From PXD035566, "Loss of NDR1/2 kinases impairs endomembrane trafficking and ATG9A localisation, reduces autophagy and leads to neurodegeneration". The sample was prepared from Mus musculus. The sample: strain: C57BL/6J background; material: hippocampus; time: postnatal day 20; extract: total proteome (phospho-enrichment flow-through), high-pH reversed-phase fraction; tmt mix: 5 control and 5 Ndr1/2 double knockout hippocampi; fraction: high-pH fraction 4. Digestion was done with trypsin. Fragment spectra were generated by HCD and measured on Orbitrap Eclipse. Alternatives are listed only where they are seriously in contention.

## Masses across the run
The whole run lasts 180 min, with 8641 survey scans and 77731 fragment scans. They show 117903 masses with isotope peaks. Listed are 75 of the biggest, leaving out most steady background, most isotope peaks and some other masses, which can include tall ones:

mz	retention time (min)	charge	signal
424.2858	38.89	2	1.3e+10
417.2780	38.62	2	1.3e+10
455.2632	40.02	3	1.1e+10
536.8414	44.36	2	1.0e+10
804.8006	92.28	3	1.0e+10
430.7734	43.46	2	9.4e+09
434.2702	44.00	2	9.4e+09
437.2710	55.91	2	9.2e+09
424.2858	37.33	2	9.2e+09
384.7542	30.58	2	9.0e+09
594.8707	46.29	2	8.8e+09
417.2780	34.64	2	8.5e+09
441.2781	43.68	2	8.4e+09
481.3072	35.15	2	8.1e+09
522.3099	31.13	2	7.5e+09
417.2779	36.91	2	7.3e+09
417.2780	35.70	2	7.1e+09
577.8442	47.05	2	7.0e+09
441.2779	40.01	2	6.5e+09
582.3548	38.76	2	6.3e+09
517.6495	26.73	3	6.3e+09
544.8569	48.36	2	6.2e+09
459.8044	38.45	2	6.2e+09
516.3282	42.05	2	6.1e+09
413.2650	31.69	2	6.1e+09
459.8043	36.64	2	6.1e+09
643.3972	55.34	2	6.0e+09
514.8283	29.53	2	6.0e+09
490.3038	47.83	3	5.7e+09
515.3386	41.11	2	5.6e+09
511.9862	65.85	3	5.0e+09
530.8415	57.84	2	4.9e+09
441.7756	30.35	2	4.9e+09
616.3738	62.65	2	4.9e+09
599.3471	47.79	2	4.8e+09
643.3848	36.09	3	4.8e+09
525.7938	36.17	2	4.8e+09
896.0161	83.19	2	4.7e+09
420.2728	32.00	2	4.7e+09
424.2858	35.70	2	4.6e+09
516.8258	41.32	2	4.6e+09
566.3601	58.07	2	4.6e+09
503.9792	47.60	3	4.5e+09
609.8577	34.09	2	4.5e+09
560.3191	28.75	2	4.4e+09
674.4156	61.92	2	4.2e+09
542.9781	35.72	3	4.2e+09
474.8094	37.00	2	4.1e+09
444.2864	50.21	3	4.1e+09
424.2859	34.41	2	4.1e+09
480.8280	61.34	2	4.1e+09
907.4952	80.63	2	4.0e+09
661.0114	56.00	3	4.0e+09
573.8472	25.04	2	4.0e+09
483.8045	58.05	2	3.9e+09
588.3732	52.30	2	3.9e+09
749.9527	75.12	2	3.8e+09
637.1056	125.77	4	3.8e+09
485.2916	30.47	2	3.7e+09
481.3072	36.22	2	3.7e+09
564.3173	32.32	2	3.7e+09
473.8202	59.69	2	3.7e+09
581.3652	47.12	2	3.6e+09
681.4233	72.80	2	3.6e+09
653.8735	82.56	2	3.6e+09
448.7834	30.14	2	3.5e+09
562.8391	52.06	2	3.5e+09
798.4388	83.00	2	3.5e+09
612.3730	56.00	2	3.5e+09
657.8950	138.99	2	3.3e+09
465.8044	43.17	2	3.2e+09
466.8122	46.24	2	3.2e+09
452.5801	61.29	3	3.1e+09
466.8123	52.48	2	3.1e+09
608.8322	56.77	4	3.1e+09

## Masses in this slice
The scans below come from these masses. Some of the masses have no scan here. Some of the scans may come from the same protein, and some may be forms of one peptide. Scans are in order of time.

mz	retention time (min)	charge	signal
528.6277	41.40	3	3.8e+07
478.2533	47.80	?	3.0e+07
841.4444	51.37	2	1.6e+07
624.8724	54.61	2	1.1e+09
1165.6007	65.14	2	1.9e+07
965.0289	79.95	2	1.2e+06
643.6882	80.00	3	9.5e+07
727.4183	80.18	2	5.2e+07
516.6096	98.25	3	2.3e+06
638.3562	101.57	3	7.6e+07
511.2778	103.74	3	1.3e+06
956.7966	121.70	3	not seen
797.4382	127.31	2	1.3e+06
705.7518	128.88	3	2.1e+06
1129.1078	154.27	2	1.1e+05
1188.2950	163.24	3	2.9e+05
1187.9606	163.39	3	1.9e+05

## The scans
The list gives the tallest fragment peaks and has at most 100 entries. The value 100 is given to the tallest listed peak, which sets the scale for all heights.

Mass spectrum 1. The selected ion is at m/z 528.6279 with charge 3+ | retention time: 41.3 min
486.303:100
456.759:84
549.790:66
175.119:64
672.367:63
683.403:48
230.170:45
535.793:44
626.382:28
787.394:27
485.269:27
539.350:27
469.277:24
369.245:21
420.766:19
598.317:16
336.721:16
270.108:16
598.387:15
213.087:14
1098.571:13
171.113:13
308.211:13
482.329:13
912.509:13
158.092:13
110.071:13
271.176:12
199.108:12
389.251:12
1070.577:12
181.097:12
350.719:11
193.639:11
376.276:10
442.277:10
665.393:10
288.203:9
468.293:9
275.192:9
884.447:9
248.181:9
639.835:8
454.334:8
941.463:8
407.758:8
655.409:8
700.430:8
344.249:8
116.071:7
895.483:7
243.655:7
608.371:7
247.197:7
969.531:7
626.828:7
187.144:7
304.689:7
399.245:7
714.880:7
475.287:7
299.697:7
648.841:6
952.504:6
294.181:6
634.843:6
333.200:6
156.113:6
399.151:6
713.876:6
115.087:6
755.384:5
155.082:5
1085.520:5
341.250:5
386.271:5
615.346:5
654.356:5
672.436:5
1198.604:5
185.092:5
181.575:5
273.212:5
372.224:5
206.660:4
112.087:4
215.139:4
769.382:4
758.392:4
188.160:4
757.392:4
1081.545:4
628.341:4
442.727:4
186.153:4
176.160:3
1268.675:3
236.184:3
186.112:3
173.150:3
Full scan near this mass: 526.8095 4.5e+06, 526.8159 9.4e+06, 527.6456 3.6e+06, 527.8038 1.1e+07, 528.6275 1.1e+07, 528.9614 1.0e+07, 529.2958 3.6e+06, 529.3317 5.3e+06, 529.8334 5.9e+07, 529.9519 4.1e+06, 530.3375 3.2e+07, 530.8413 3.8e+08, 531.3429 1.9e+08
ID: [TMT6plex]-RLGSGPDGEPTIR (confidence 0.99)
Assigned peaks: 175.119 y1 +R, 288.203 y2 +I, 389.251 y3 +T, 486.303 y4 +P, 243.655 y4^2+, 615.346 y5 +E, 672.367 y6 +G, 787.394 y7 +D, 884.447 y8 +P, 442.727 y8^2+, 941.463 y9 +G, 1085.520 y11 +GS, 1198.604 y12 +L, 386.271 b1 +[TMT6plex]-R, 193.639 b1^2+, 700.430 b5, 350.719 b5^2+, 399.245 b6^2+ +P, 912.509 b7 +D, 456.759 b7^2+, 969.531 b8 +G, 485.269 b8^2+, 1098.571 b9 +E, 549.790 b9^2+, 598.317 b10^2+ +P, 648.841 b11^2+ +T, 158.092 y1-NH3, 271.176 y2-NH3, 372.224 y3-NH3, 468.293 y4-H2O, 469.277 y4-NH3, 654.356 y6-H2O, 769.382 y7-H2O, 482.329 b2-NH3, 539.350 b3-NH3, 626.382 b4-NH3, 683.403 b5-NH3, 895.483 b7-NH3, 952.504 b8-NH3, 1081.545 b9-NH3, 639.835 b11-H2O^2+, 672.436 a5, 1070.577 a9, 155.082 int. GP, 171.113 int. LG, 181.097 int. PT-H2O, 185.092 int. PD-CO, 187.144 int. TI-CO, 199.108 int. PT, 213.087 int. PD, 215.139 int. TI, 270.108 int. GPD, 399.151 int. PDGE, 112.087 imm(R-NH3), 230.170 tag ion

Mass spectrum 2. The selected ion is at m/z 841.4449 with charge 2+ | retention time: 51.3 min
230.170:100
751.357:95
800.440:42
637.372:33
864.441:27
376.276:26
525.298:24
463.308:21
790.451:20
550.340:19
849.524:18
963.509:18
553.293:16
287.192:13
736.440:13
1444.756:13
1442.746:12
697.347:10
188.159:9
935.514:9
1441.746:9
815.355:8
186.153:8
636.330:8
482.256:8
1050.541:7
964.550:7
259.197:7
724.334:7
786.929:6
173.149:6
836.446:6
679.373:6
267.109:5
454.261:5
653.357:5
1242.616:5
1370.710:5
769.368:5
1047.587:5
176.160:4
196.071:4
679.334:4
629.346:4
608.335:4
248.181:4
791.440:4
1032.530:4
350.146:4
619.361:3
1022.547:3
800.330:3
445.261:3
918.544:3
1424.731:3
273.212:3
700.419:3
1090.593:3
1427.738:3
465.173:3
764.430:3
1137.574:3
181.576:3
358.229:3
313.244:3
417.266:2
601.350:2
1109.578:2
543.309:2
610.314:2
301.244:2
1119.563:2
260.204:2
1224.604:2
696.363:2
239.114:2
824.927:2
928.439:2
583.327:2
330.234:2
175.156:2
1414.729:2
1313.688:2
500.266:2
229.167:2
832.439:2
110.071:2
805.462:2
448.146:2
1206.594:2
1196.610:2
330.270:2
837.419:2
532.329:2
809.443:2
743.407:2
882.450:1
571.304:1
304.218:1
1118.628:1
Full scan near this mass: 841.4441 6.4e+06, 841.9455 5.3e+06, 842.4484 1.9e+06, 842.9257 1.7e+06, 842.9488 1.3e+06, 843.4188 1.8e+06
ID: unassigned

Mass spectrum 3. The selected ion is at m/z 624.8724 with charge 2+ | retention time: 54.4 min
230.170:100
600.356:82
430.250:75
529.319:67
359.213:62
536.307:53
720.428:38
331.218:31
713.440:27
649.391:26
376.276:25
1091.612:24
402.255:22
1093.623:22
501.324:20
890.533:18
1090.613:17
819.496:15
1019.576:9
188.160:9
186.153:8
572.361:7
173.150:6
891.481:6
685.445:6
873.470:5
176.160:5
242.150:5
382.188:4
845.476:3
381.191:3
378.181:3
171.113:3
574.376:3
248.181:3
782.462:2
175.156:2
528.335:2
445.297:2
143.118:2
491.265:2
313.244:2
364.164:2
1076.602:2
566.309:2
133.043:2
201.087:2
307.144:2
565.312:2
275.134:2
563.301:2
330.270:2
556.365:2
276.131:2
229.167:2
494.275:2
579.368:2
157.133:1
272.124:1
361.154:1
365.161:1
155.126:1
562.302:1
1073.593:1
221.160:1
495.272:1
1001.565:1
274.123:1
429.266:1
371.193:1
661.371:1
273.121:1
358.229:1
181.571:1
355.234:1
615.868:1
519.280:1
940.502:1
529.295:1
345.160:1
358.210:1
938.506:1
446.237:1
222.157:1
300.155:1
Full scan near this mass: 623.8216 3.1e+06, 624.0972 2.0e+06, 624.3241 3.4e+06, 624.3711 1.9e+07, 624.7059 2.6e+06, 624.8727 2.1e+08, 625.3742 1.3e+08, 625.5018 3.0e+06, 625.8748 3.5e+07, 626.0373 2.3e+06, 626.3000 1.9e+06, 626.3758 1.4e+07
ID: [TMT6plex]-EAVAIC[Carbamidomethyl]K[TMT6plex] (confidence 0.99)
Assigned peaks: 376.276 y1 +K[TMT6plex], 536.307 y2 +C[Carbamidomethyl], 649.391 y3 +I, 720.428 y4 +A, 819.496 y5 +V, 890.533 y6 +A, 359.213 b1 +[TMT6plex]-E, 430.250 b2 +A, 529.319 b3 +V, 600.356 b4 +A, 713.440 b5 +I, 873.470 b6 +C[Carbamidomethyl], 519.280 y2-NH3, 331.218 a1, 402.255 a2, 501.324 a3, 572.361 a4, 685.445 a5, 845.476 a6, 615.868 parent-H2O^2+, 143.118 int. AV-CO, 171.113 int. AV, 242.150 int. AVA, 274.123 int. IC[Carbamidomethyl], 345.160 int. AIC[Carbamidomethyl], 355.234 int. AVAI, 133.043 imm(C(cam)), 230.170 tag ion

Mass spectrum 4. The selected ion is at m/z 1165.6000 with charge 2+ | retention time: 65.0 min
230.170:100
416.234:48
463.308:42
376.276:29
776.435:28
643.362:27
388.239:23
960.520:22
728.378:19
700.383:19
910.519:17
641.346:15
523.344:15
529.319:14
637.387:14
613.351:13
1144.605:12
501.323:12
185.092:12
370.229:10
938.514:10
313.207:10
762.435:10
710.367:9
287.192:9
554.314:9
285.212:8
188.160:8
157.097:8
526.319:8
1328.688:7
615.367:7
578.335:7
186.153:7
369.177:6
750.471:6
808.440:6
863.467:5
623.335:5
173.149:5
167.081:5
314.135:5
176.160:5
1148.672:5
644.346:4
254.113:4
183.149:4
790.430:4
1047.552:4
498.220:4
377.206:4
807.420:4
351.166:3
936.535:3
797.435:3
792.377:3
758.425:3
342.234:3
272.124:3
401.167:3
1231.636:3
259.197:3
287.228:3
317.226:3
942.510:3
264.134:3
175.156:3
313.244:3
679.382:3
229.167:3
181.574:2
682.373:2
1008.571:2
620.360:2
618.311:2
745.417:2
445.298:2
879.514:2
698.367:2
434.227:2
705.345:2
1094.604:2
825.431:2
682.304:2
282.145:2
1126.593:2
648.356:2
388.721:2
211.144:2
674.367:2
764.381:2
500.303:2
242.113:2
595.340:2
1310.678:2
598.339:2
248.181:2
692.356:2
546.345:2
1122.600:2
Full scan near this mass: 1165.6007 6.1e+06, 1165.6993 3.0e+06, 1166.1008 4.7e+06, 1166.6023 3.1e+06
ID: [TMT6plex]-M[Oxidation]GPSSSPIPSPSPSPTDSK[TMT6plex] (confidence 0.99)
Assigned peaks: 376.276 y1 +K[TMT6plex], 463.308 y2 +S, 578.335 y3 +D, 679.382 y4 +T, 776.435 y5 +P, 863.467 y6 +S, 960.520 y7 +P, 1047.552 y8 +S, 1144.605 y9 +P, 1231.636 y10 +S, 1328.688 y11 +P, 377.206 b1 +[TMT6plex]-M[Oxidation], 434.227 b2 +G, 618.311 b4 +PS, 705.345 b5 +S, 792.377 b6 +S, 445.298 y2-H2O, 758.425 y5-H2O, 942.510 y7-H2O, 1126.593 y9-H2O, 1310.678 y11-H2O, 370.229 b2-CH4SO, 554.314 b4-CH4SO, 641.346 b5-CH4SO, 728.378 b6-CH4SO, 825.431 b7-CH4SO, 938.514 b8-CH4SO, 1122.600 b10-CH4SO, 764.381 a6, 242.113 int. GPS, 254.113 int. PSS-H2O, 264.134 int. PSP-H2O, 272.124 int. PSS, 282.145 int. PSP, 314.135 int. PTD, 369.177 int. PSPS, 401.167 int. SPTD, 498.220 int. PSPTD, 230.170 tag ion

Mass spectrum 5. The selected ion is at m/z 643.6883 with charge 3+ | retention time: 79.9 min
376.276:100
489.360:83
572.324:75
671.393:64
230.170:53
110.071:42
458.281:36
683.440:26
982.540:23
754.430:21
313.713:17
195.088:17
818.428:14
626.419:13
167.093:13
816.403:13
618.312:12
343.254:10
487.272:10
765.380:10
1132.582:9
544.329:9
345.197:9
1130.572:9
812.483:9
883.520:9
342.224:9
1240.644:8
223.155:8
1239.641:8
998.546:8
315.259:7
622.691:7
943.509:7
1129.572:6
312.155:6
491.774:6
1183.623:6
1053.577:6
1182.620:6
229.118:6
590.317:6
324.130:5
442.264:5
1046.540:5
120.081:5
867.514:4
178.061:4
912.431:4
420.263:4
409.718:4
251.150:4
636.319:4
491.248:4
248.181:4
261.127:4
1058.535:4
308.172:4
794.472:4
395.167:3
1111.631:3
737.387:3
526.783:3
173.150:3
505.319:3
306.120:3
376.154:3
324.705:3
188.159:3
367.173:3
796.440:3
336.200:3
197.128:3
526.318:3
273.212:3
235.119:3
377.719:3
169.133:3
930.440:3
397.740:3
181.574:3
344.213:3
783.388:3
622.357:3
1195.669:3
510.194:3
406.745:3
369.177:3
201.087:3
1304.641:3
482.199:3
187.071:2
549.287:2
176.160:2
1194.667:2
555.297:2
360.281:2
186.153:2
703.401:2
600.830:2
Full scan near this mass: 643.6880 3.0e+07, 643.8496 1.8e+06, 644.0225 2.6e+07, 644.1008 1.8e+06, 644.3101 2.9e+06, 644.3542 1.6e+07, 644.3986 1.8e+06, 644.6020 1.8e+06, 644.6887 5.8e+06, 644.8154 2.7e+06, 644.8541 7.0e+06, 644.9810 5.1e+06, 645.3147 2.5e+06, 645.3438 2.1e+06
ID: [TMT6plex]-LDNVM[Oxidation]LDAEGHIK[TMT6plex] (confidence 0.99)
Assigned peaks: 376.276 y1 +K[TMT6plex], 489.360 y2 +I, 626.419 y3 +H, 313.713 y3^2+, 683.440 y4 +G, 342.224 y4^2+, 812.483 y5 +E, 406.745 y5^2+, 883.520 y6 +A, 442.264 y6^2+, 998.546 y7 +D, 1111.631 y8 +L, 343.254 b1 +[TMT6plex]-L, 458.281 b2 +D, 572.324 b3 +N, 671.393 b4 +V, 818.428 b5 +M[Oxidation], 1046.540 b7 +LD, 794.472 y5-H2O, 397.740 y5-H2O^2+, 1194.667 y9-CH4SO, 555.297 b3-NH3, 754.430 b5-CH4SO, 867.514 b6-CH4SO, 982.540 b7-CH4SO, 1053.577 b8-CH4SO, 1182.620 b9-CH4SO, 1239.641 b10-CH4SO, 315.259 a1, 544.329 a3, 622.357 parent-CH4SO^3+, 167.093 int. GH-CO, 187.071 int. DA, 195.088 int. GH, 201.087 int. AE, 223.155 int. HI-CO, 229.118 int. LD, 251.150 int. HI, 261.127 int. M[Oxidation]L, 306.120 int. EGH-H2O, 308.172 int. GHI, 324.130 int. EGH, 376.154 int. M[Oxidation]LD, 395.167 int. AEGH, 110.071 imm(H), 230.170 tag ion, 1183.623 b9-CH4SO isotope, 1195.669 y9-CH4SO isotope, 1240.644 b10-CH4SO isotope

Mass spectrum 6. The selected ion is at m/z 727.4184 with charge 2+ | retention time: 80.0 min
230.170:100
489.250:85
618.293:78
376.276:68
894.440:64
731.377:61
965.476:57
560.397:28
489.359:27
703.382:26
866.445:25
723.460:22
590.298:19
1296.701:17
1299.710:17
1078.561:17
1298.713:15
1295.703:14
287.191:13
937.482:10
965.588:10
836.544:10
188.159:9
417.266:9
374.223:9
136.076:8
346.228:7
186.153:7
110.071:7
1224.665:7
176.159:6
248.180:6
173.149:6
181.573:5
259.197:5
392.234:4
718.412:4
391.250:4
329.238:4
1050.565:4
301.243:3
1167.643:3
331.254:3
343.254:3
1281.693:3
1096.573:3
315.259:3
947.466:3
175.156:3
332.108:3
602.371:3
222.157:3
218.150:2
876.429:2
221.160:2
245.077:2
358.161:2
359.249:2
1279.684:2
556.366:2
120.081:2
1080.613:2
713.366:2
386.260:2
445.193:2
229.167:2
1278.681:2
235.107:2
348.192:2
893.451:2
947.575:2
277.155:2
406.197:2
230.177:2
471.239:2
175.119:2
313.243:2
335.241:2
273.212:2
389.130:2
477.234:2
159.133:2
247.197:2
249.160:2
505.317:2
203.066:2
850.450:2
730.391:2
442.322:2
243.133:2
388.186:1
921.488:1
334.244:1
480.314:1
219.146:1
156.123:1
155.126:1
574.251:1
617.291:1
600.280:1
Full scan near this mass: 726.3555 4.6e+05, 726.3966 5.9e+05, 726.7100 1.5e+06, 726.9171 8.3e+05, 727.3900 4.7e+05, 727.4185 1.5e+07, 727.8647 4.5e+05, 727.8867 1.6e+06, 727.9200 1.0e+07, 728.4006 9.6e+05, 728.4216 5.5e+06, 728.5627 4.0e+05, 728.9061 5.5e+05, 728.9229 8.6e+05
ID: [TMT6plex]-GSDELYAIK[TMT6plex] (confidence 0.99)
Assigned peaks: 376.276 y1 +K[TMT6plex], 489.359 y2 +I, 560.397 y3 +A, 723.460 y4 +Y, 836.544 y5 +L, 965.588 y6 +E, 1080.613 y7 +D, 1167.643 y8 +S, 287.191 b1 +[TMT6plex]-G, 374.223 b2 +S, 489.250 b3 +D, 618.293 b4 +E, 731.377 b5 +L, 894.440 b6 +Y, 965.476 b7 +A, 1078.561 b8 +I, 359.249 y1-NH3, 947.575 y6-H2O, 471.239 b3-H2O, 600.280 b4-H2O, 713.366 b5-H2O, 876.429 b6-H2O, 947.466 b7-H2O, 259.197 a1, 346.228 a2, 590.298 a4, 703.382 a5, 866.445 a6, 937.482 a7, 1050.565 a8, 718.412 parent-H2O^2+, 203.066 int. SD, 235.107 int. YA, 243.133 int. EL, 245.077 int. DE, 249.160 int. LY-CO, 277.155 int. LY, 332.108 int. SDE, 348.192 int. LYA, 358.161 int. DEL, 388.186 int. ELY-H2O, 406.197 int. ELY, 445.193 int. SDEL, 477.234 int. ELYA, 136.076 imm(Y), 230.170 tag ion

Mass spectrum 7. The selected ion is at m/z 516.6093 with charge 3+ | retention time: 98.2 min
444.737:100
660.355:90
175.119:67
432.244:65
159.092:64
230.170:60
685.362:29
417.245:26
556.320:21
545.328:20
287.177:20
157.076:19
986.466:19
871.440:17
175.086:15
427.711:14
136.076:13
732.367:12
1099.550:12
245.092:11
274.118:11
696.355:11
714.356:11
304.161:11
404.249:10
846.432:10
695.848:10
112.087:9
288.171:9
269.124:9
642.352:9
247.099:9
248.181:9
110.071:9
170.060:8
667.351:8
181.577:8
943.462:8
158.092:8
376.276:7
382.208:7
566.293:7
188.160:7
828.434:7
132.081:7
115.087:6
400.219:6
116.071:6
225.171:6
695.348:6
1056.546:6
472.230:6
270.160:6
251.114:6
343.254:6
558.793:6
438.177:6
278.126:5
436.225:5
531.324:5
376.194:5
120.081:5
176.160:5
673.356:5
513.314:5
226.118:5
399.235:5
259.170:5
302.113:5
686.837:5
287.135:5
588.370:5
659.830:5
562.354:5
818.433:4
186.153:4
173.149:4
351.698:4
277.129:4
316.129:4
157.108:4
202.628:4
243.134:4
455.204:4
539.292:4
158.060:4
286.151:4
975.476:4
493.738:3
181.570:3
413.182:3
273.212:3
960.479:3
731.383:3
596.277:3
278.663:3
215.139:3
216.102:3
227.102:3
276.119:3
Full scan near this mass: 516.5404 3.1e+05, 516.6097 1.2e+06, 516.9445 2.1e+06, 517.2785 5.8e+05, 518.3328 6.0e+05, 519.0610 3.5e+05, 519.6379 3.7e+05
ID: [TMT6plex]-W[Oxidation]IDWERLER (confidence 0.90)
Assigned peaks: 175.119 y1 +R, 304.161 y2 +E, 417.245 y3 +L, 287.177 y4^2+ +R, 351.698 y5^2+ +E, 444.737 y6^2+ +W, 558.793 y8^2+ +ID, 432.244 b1 +[TMT6plex]-W[Oxidation], 545.328 b2 +I, 660.355 b3 +D, 846.432 b4 +W, 975.476 b5 +E, 566.293 b6^2+ +R, 157.108 y1-H2O, 158.092 y1-NH3, 286.151 y2-H2O, 287.135 y2-NH3, 399.235 y3-H2O, 400.219 y3-NH3, 556.320 y4-NH3, 278.663 y4-NH3^2+, 685.362 y5-NH3, 871.440 y6-NH3, 436.225 y6-NH3^2+, 986.466 y7-NH3, 493.738 y7-NH3^2+, 1099.550 y8-NH3, 404.249 a1, 818.433 a4, 215.139 int. LE-CO, 243.134 int. LE, 274.118 int. DW-CO, 302.113 int. DW, 316.129 int. WE, 472.230 int. WER, 112.087 imm(R-NH3), 159.092 imm(W), 230.170 tag ion

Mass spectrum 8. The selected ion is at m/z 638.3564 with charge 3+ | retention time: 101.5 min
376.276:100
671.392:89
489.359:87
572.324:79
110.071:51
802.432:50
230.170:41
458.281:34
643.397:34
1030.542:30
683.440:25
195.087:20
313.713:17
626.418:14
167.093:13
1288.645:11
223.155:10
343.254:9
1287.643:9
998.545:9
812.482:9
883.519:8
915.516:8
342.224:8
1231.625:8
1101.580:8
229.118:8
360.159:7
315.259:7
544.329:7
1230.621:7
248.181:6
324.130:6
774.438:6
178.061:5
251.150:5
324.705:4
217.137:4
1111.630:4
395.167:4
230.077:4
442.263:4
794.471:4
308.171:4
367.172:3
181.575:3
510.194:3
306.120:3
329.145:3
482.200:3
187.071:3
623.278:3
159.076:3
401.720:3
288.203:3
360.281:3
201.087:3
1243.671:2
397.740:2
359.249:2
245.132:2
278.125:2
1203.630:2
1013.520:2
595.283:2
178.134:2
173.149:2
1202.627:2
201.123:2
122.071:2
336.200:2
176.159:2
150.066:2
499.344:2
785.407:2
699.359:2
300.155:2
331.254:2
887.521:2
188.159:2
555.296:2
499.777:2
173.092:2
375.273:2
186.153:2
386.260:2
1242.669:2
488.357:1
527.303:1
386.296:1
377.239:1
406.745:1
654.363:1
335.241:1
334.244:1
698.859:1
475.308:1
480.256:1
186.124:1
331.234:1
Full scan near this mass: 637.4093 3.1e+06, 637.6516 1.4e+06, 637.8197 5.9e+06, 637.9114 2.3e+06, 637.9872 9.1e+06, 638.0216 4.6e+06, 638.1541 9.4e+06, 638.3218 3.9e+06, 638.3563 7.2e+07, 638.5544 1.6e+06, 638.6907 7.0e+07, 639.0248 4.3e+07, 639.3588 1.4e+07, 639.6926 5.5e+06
Against scan 5, the neutral mass is about 16.00 Da lighter. The peaks in common include scan 5's y4, y4^2+, y5, y5^2+, y6, y6^2+, y7 and y8. Moved by the same mass: that scan's b5 to 802.432, b7 to 1030.542.
ID: [TMT6plex]-LDNVMLDAEGHIK[TMT6plex] (confidence 0.99)
Assigned peaks: 376.276 y1 +K[TMT6plex], 489.359 y2 +I, 626.418 y3 +H, 313.713 y3^2+, 683.440 y4 +G, 342.224 y4^2+, 812.482 y5 +E, 406.745 y5^2+, 883.519 y6 +A, 442.263 y6^2+, 998.545 y7 +D, 499.777 y7^2+, 1111.630 y8 +L, 1242.669 y9 +M, 343.254 b1 +[TMT6plex]-L, 458.281 b2 +D, 572.324 b3 +N, 671.392 b4 +V, 802.432 b5 +M, 915.516 b6 +L, 1030.542 b7 +D, 1101.580 b8 +A, 1230.621 b9 +E, 1287.643 b10 +G, 359.249 y1-NH3, 794.471 y5-H2O, 397.740 y5-H2O^2+, 555.296 b3-NH3, 654.363 b4-NH3, 785.407 b5-NH3, 1013.520 b7-NH3, 315.259 a1, 544.329 a3, 643.397 a4, 774.438 a5, 887.521 a6, 1202.627 a9, 159.076 int. DA-CO, 167.093 int. GH-CO, 173.092 int. AE-CO, 187.071 int. DA, 195.087 int. GH, 201.087 int. AE, 201.123 int. LD-CO, 217.137 int. ML-CO, 223.155 int. HI-CO, 229.118 int. LD, 230.077 int. DN, 245.132 int. ML, 251.150 int. HI, 300.155 int. LDA, 306.120 int. EGH-H2O, 308.171 int. GHI, 324.130 int. EGH, 329.145 int. DNV, 360.159 int. MLD, 395.167 int. AEGH, 110.071 imm(H), 230.170 tag ion, 1203.630 a9 isotope, 1231.625 b9 isotope, 1288.645 b10 isotope

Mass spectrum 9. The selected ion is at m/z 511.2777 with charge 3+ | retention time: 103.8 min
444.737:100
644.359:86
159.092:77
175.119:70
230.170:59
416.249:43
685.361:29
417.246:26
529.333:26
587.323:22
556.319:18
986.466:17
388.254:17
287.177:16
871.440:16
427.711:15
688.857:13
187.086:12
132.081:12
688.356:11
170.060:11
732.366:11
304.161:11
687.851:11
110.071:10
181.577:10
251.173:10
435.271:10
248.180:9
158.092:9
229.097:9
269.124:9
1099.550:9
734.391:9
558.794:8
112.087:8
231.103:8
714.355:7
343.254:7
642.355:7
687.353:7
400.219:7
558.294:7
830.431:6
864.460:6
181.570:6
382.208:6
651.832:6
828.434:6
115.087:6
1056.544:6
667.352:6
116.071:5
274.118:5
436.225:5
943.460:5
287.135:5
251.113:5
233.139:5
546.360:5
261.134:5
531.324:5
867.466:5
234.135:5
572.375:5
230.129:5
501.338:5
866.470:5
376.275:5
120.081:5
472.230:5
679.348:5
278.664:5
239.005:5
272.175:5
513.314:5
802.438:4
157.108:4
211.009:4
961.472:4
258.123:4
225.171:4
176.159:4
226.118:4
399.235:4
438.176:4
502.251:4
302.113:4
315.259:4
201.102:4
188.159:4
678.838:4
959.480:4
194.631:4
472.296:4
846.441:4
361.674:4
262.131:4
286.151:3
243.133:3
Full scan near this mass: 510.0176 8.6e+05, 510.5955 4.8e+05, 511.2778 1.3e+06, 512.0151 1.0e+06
Against scan 7, the neutral mass is about 15.99 Da lighter. Recurring here: scan 7's y1, y2, y3, y4^2+, y6^2+ and y8^2+. Moved by the same mass: scan 7's b1 to 416.249, b2 to 529.333, b3 to 644.359, b4 to 830.431, b5 to 959.480.
ID: [TMT6plex]-WIDWERLER (confidence 0.99)
Assigned peaks: 175.119 y1 +R, 304.161 y2 +E, 417.246 y3 +L, 287.177 y4^2+ +R, 444.737 y6^2+ +WE, 502.251 y7^2+ +D, 558.794 y8^2+ +I, 416.249 b1 +[TMT6plex]-W, 529.333 b2 +I, 644.359 b3 +D, 830.431 b4 +W, 959.480 b5 +E, 558.294 b6^2+ +R, 157.108 y1-H2O, 158.092 y1-NH3, 286.151 y2-H2O, 287.135 y2-NH3, 399.235 y3-H2O, 400.219 y3-NH3, 556.319 y4-NH3, 278.664 y4-NH3^2+, 685.361 y5-NH3, 871.440 y6-NH3, 436.225 y6-NH3^2+, 986.466 y7-NH3, 1099.550 y8-NH3, 388.254 a1, 501.338 a2, 802.438 a4, 243.133 int. LE, 274.118 int. DW-CO, 302.113 int. DW, 472.230 int. WER, 112.087 imm(R-NH3), 159.092 imm(W), 230.170 tag ion

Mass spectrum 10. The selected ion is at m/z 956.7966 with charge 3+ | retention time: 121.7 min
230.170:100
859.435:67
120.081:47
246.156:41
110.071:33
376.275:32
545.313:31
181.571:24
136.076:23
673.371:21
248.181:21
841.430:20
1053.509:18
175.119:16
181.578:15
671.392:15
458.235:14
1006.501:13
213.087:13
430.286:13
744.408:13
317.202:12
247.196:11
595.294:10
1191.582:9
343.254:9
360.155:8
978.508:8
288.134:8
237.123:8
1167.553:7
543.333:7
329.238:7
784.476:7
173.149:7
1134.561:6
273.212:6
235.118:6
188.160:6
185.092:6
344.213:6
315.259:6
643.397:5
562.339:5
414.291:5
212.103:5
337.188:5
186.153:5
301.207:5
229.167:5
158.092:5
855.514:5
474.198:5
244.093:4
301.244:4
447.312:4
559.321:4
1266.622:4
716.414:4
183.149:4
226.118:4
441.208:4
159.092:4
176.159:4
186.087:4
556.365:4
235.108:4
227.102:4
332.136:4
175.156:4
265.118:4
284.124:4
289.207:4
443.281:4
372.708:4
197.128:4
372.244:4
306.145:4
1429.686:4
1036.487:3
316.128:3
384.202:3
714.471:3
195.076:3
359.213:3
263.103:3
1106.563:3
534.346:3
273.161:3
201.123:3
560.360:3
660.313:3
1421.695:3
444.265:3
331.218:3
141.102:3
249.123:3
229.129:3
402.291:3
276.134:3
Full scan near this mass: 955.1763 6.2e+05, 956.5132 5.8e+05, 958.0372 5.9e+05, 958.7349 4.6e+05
ID: [TMT6plex]-SIDQADFQGFTYVNPDFVHPDAR (confidence 0.99)
Assigned peaks: 175.119 y1 +R, 246.156 y2 +A, 458.235 y4 +PD, 595.294 y5 +H, 841.430 y7 +FV, 1053.509 y9 +PD, 1167.553 y10 +N, 1266.622 y11 +V, 1429.686 y12 +Y, 317.202 b1 +[TMT6plex]-S, 430.286 b2 +I, 545.313 b3 +D, 673.371 b4 +Q, 744.408 b5 +A, 859.435 b6 +D, 1006.501 b7 +F, 1134.561 b8 +Q, 1191.582 b9 +G, 158.092 y1-NH3, 229.129 y2-NH3, 441.208 y4-NH3, 1036.487 y9-NH3, 1421.695 b11-H2O, 289.207 a1, 402.291 a2, 716.414 a5, 978.508 a7, 1106.563 a8, 185.092 int. PD-CO, 186.087 int. QG, 212.103 int. NP, 213.087 int. PD, 235.108 int. DF-CO, 235.118 int. HP, 237.123 int. TY-CO, 244.093 int. DQ, 249.123 int. FT, 263.103 int. DF, 265.118 int. TY, 276.134 int. FQ, 284.124 int. PDA, 288.134 int. GFT-H2O, 306.145 int. GFT, 360.155 int. PDF, 384.202 int. FVH, 474.198 int. NPDF, 110.071 imm(H), 120.081 imm(F), 136.076 imm(Y), 230.170 tag ion

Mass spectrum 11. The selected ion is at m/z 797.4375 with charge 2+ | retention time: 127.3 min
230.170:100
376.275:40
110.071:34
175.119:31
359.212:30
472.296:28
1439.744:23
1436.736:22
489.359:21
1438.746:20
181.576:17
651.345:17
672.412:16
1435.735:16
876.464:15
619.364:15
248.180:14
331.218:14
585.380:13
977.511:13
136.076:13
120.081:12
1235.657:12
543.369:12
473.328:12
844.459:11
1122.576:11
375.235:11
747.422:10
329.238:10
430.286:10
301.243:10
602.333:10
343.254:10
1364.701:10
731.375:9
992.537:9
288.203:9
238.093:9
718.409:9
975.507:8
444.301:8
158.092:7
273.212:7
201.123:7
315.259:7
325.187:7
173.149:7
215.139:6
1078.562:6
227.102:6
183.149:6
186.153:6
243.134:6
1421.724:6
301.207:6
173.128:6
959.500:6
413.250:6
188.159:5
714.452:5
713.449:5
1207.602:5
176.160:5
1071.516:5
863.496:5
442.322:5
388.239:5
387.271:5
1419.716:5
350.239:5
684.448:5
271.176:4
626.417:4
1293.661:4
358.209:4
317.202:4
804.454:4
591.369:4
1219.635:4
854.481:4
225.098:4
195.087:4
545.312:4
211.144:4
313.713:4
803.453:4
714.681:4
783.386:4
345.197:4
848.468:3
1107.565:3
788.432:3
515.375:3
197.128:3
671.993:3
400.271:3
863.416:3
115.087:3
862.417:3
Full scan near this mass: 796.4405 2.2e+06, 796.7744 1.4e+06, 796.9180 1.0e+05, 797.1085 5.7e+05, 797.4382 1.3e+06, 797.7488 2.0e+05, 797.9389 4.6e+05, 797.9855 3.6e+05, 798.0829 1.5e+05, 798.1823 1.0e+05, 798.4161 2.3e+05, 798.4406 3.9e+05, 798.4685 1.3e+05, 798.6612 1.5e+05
ID: [TMT6plex]-ELFQETLESLR (confidence 0.99)
Assigned peaks: 175.119 y1 +R, 288.203 y2 +L, 375.235 y3 +S, 718.409 y6 +TLE, 975.507 y8 +QE, 1122.576 y9 +F, 1235.657 y10 +L, 359.212 b1 +[TMT6plex]-E, 472.296 b2 +L, 619.364 b3 +F, 747.422 b4 +Q, 876.464 b5 +E, 977.511 b6 +T, 1219.635 b8 +LE, 158.092 y1-NH3, 271.176 y2-NH3, 358.209 y3-NH3, 959.500 b6-H2O, 331.218 a1, 444.301 a2, 591.369 a3, 848.468 a5, 788.432 parent-H2O^2+, 120.081 imm(F), 230.170 tag ion
Looks chimeric with: [TMT6plex]-ISIEMNGTLEDQLSHLK[TMT6plex]/3 at m/z 796.11, with 376.275 y1, 430.286 b2, 489.359 y2, 543.369 b3, 626.417 y3, 672.412 b4, 713.449 y4, 803.453 b5

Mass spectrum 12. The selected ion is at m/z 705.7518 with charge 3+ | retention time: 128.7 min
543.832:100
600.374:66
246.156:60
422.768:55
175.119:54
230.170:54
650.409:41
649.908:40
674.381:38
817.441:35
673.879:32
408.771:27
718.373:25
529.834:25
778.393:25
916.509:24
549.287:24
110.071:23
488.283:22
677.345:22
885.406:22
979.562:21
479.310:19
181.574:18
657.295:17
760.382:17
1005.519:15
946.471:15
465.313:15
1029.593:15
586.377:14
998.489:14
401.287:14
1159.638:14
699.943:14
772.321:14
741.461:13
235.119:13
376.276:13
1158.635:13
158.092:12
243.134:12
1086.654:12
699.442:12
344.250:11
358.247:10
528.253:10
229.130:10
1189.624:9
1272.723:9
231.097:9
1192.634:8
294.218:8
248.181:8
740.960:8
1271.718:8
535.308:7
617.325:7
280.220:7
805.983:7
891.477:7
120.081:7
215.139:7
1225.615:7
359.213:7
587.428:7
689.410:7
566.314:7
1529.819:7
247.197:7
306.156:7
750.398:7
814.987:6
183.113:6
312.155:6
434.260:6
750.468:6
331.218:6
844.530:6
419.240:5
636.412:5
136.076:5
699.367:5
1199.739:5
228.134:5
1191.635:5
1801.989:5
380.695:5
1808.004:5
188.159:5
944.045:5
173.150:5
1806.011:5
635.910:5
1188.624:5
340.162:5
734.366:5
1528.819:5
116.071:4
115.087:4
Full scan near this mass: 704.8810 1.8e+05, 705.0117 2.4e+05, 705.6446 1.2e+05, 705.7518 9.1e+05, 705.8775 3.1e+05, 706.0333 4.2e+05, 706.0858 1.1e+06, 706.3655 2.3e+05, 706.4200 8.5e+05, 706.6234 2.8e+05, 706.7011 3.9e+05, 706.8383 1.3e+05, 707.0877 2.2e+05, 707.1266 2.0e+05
ID: [TMT6plex]-K[TMT6plex]QELELVVTELEAR (confidence 0.99)
Assigned peaks: 175.119 y1 +R, 246.156 y2 +A, 488.283 y4 +LE, 617.325 y5 +E, 718.373 y6 +T, 817.441 y7 +V, 916.509 y8 +V, 1029.593 y9 +L, 1158.635 y10 +E, 1271.718 y11 +L, 1528.819 y13 +QE, 587.428 b1 +[TMT6plex]-K[TMT6plex], 294.218 b1^2+, 358.247 b2^2+ +Q, 844.530 b3 +E, 422.768 b3^2+, 479.310 b4^2+ +L, 1086.654 b5 +E, 543.832 b5^2+, 1199.739 b6 +L, 600.374 b6^2+, 649.908 b7^2+ +V, 699.442 b8^2+ +V, 158.092 y1-NH3, 229.130 y2-NH3, 740.960 b9-H2O^2+, 215.139 int. EL-CO, 231.097 int. TE, 243.134 int. EL, 230.170 tag ion, 650.409 b7^2+ isotope, 699.943 b8^2+ isotope, 741.461 b9-H2O^2+ isotope, 1159.638 y10 isotope, 1272.723 y11 isotope, 1529.819 y13 isotope
Looks chimeric with: [TMT6plex]-GFDQTINLILDESHER/3 at m/z 706.03, with 434.260 b2, 528.253 y4, 549.287 b3, 657.295 y5, 677.345 b4, 772.321 y6, 778.393 b5, 885.406 y7, 891.477 b6, 998.489 y8, 1005.519 b7, 1225.615 y10

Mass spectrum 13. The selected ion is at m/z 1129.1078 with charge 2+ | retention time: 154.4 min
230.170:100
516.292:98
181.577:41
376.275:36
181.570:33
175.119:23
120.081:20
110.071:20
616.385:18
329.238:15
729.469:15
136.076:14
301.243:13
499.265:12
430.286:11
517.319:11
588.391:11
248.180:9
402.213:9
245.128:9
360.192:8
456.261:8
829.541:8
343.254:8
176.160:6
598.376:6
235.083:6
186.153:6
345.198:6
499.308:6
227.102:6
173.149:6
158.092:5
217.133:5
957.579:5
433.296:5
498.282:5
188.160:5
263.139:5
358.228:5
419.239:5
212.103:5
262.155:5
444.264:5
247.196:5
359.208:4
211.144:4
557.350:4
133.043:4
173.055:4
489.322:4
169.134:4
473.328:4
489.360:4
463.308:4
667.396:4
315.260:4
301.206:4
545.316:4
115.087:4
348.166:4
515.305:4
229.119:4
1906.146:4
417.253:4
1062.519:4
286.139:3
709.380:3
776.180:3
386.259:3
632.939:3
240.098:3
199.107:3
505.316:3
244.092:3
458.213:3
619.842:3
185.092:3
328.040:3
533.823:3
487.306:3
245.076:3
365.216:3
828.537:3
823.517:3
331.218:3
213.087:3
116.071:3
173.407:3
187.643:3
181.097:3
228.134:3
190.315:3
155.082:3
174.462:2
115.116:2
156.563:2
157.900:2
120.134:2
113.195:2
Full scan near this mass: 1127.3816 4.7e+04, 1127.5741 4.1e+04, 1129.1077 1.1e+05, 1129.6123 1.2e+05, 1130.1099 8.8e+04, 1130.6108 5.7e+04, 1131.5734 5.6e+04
ID: [TMT6plex]-VTSVIVELEC[Carbamidomethyl]PGLDPPFR (confidence 0.99)
Assigned peaks: 175.119 y1 +R, 419.239 y3 +PF, 516.292 y4 +P, 329.238 b1 +[TMT6plex]-V, 430.286 b2 +T, 517.319 b3 +S, 616.385 b4 +V, 729.469 b5 +I, 828.537 b6 +V, 957.579 b7 +E, 158.092 y1-NH3, 402.213 y3-NH3, 498.282 y4-H2O, 499.265 y4-NH3, 499.308 b3-H2O, 598.376 b4-H2O, 301.243 a1, 489.322 a3, 588.391 a4, 286.139 int. GLD, 120.081 imm(F), 133.043 imm(C(cam)), 230.170 tag ion

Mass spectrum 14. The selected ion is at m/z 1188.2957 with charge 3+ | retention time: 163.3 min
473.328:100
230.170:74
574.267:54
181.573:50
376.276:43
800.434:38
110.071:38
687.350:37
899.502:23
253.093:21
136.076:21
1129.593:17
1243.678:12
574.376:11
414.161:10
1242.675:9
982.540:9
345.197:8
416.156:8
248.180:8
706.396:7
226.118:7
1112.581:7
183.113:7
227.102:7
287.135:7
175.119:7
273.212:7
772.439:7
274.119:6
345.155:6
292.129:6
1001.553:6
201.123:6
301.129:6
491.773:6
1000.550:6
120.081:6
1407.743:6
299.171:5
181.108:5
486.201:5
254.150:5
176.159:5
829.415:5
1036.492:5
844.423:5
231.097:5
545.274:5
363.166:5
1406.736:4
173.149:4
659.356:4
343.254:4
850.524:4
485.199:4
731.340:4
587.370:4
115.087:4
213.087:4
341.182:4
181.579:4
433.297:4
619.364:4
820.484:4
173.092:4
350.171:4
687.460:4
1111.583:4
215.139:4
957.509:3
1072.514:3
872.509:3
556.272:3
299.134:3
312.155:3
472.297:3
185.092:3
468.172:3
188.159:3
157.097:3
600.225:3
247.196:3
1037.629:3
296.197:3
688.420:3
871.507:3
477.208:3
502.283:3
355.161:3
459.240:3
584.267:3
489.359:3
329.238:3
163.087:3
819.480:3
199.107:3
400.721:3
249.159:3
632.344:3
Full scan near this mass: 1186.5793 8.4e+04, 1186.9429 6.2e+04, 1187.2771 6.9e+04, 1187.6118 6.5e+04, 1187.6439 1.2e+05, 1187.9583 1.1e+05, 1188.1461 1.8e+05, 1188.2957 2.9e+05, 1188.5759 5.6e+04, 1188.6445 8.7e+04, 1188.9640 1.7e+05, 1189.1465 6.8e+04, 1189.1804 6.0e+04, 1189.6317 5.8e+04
ID: [TMT6plex]-DNDLLVTELYHDPSNDAVTALSVYLTPK[TMT6plex] via the M+1 peak (confidence 0.95)
Assigned peaks: 376.276 y1 +K[TMT6plex], 473.328 y2 +P, 574.376 y3 +T, 687.460 y4 +L, 850.524 y5 +Y, 345.197 b1 +[TMT6plex]-D, 459.240 b2 +N, 574.267 b3 +D, 687.350 b4 +L, 800.434 b5 +L, 899.502 b6 +V, 1000.550 b7 +T, 1129.593 b8 +E, 1242.675 b9 +L, 829.415 b12^2+ +YHD, 982.540 b7-H2O, 1111.583 b8-H2O, 659.356 a4, 772.439 a5, 871.507 a6, 157.097 int. PS-CO, 173.092 int. TA, 183.113 int. VT-H2O, 185.092 int. PS, 199.107 int. TP, 201.123 int. VT, 213.087 int. DP, 215.139 int. LT, 231.097 int. TE, 253.093 int. HD, 299.134 int. PSN, 301.129 int. YH, 350.171 int. SVY, 414.161 int. DPSN, 416.156 int. YHD, 485.199 int. PSNDA, 584.267 int. PSNDAV, 110.071 imm(H), 136.076 imm(Y), 230.170 tag ion, 872.509 a6 isotope, 1001.553 b7 isotope, 1112.581 b8-H2O isotope, 1243.678 b9 isotope

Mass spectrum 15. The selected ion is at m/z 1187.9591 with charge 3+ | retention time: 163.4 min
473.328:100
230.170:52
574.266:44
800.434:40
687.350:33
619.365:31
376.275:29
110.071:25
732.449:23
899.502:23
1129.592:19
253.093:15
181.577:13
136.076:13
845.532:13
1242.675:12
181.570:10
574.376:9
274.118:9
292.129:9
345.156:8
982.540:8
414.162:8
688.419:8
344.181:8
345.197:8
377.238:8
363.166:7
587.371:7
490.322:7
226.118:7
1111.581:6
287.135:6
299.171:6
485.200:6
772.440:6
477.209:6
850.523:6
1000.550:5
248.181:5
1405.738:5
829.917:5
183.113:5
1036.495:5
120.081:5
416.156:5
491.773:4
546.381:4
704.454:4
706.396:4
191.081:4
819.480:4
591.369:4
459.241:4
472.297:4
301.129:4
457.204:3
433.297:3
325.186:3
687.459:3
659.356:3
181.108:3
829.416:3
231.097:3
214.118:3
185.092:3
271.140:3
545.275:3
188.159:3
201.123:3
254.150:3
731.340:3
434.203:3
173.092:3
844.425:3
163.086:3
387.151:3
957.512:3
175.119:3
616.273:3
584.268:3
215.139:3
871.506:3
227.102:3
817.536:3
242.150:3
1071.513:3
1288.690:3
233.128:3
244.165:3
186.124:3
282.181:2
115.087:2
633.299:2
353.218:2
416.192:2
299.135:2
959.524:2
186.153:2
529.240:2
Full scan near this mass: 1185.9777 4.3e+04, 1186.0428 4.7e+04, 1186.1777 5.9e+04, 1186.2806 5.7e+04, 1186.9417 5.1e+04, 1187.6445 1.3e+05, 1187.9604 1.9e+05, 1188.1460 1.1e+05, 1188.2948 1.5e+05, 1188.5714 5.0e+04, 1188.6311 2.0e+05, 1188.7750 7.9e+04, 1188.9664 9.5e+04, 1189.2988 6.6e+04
ID: [TMT6plex]-DNDLLVTELYHDPSNDAVTALSVYLTPK[TMT6plex] (confidence 0.99)
Assigned peaks: 376.275 y1 +K[TMT6plex], 473.328 y2 +P, 574.376 y3 +T, 687.459 y4 +L, 850.523 y5 +Y, 345.197 b1 +[TMT6plex]-D, 459.241 b2 +N, 574.266 b3 +D, 687.350 b4 +L, 800.434 b5 +L, 899.502 b6 +V, 1000.550 b7 +T, 1129.592 b8 +E, 1242.675 b9 +L, 1405.738 b10 +Y, 829.416 b12^2+ +HD, 1071.513 b17^2+, 982.540 b7-H2O, 1111.581 b8-H2O, 659.356 a4, 772.440 a5, 871.506 a6, 173.092 int. TA, 183.113 int. VT-H2O, 185.092 int. PS, 201.123 int. VT, 215.139 int. LT, 231.097 int. TE, 253.093 int. HD, 299.135 int. PSN, 301.129 int. YH, 344.181 int. TEL, 414.162 int. DPSN, 416.156 int. YHD, 485.200 int. PSNDA, 529.240 int. LYHD, 584.268 int. PSNDAV, 110.071 imm(H), 136.076 imm(Y), 230.170 tag ion, 829.917 b12^2+ isotope

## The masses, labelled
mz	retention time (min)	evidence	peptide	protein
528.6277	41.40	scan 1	[TMT6plex]-RLGSGPDGEPTIR	Prkcg
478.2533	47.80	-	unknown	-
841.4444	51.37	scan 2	unknown	-
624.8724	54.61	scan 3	[TMT6plex]-EAVAIC[Carbamidomethyl]K[TMT6plex]	Prkcg (or a close relative)
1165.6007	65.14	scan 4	[TMT6plex]-M[Oxidation]GPSSSPIPSPSPSPTDSK[TMT6plex]	Prkcg
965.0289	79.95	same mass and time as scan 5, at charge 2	[TMT6plex]-LDNVM[Oxidation]LDAEGHIK[TMT6plex]	Prkcg
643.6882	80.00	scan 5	[TMT6plex]-LDNVM[Oxidation]LDAEGHIK[TMT6plex]	Prkcg
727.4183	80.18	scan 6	[TMT6plex]-GSDELYAIK[TMT6plex]	Prkcg
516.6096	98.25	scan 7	[TMT6plex]-W[Oxidation]IDWERLER	Prkcg
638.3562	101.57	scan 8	[TMT6plex]-LDNVMLDAEGHIK[TMT6plex]	Prkcg
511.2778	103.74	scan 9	[TMT6plex]-WIDWERLER	Prkcg
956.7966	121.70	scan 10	[TMT6plex]-SIDQADFQGFTYVNPDFVHPDAR	Prkcg
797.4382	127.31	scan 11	[TMT6plex]-ELFQETLESLR	Myh14
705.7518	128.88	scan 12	[TMT6plex]-K[TMT6plex]QELELVVTELEAR	Myh14
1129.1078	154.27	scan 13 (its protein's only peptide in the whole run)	[TMT6plex]-VTSVIVELEC[Carbamidomethyl]PGLDPPFR	Grem2 (rests on one peptide)
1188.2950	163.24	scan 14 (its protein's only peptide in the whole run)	[TMT6plex]-DNDLLVTELYHDPSNDAVTALSVYLTPK[TMT6plex] via the M+1 peak	Kctd3 (rests on one peptide)
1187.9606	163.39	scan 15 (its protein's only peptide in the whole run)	[TMT6plex]-DNDLLVTELYHDPSNDAVTALSVYLTPK[TMT6plex]	Kctd3 (rests on one peptide)

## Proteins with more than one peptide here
- Scans 1, 3, 4, 5, 6, 7, 8, 9 and 10: 7 peptides of Protein kinase C gamma type (Prkcg, P63318). These scans cover residues 317-335, 372-380, 483-495, 581-587, 597-609, 616-624 and 664-686 of its 697 residues. 1 of the peptides could also come from a close relative.
- Scans 11 and 12: 2 peptides of Myosin-14 (Myh14, Q6URW6). These scans cover residues 347-357 and 938-951 of its 2000 residues.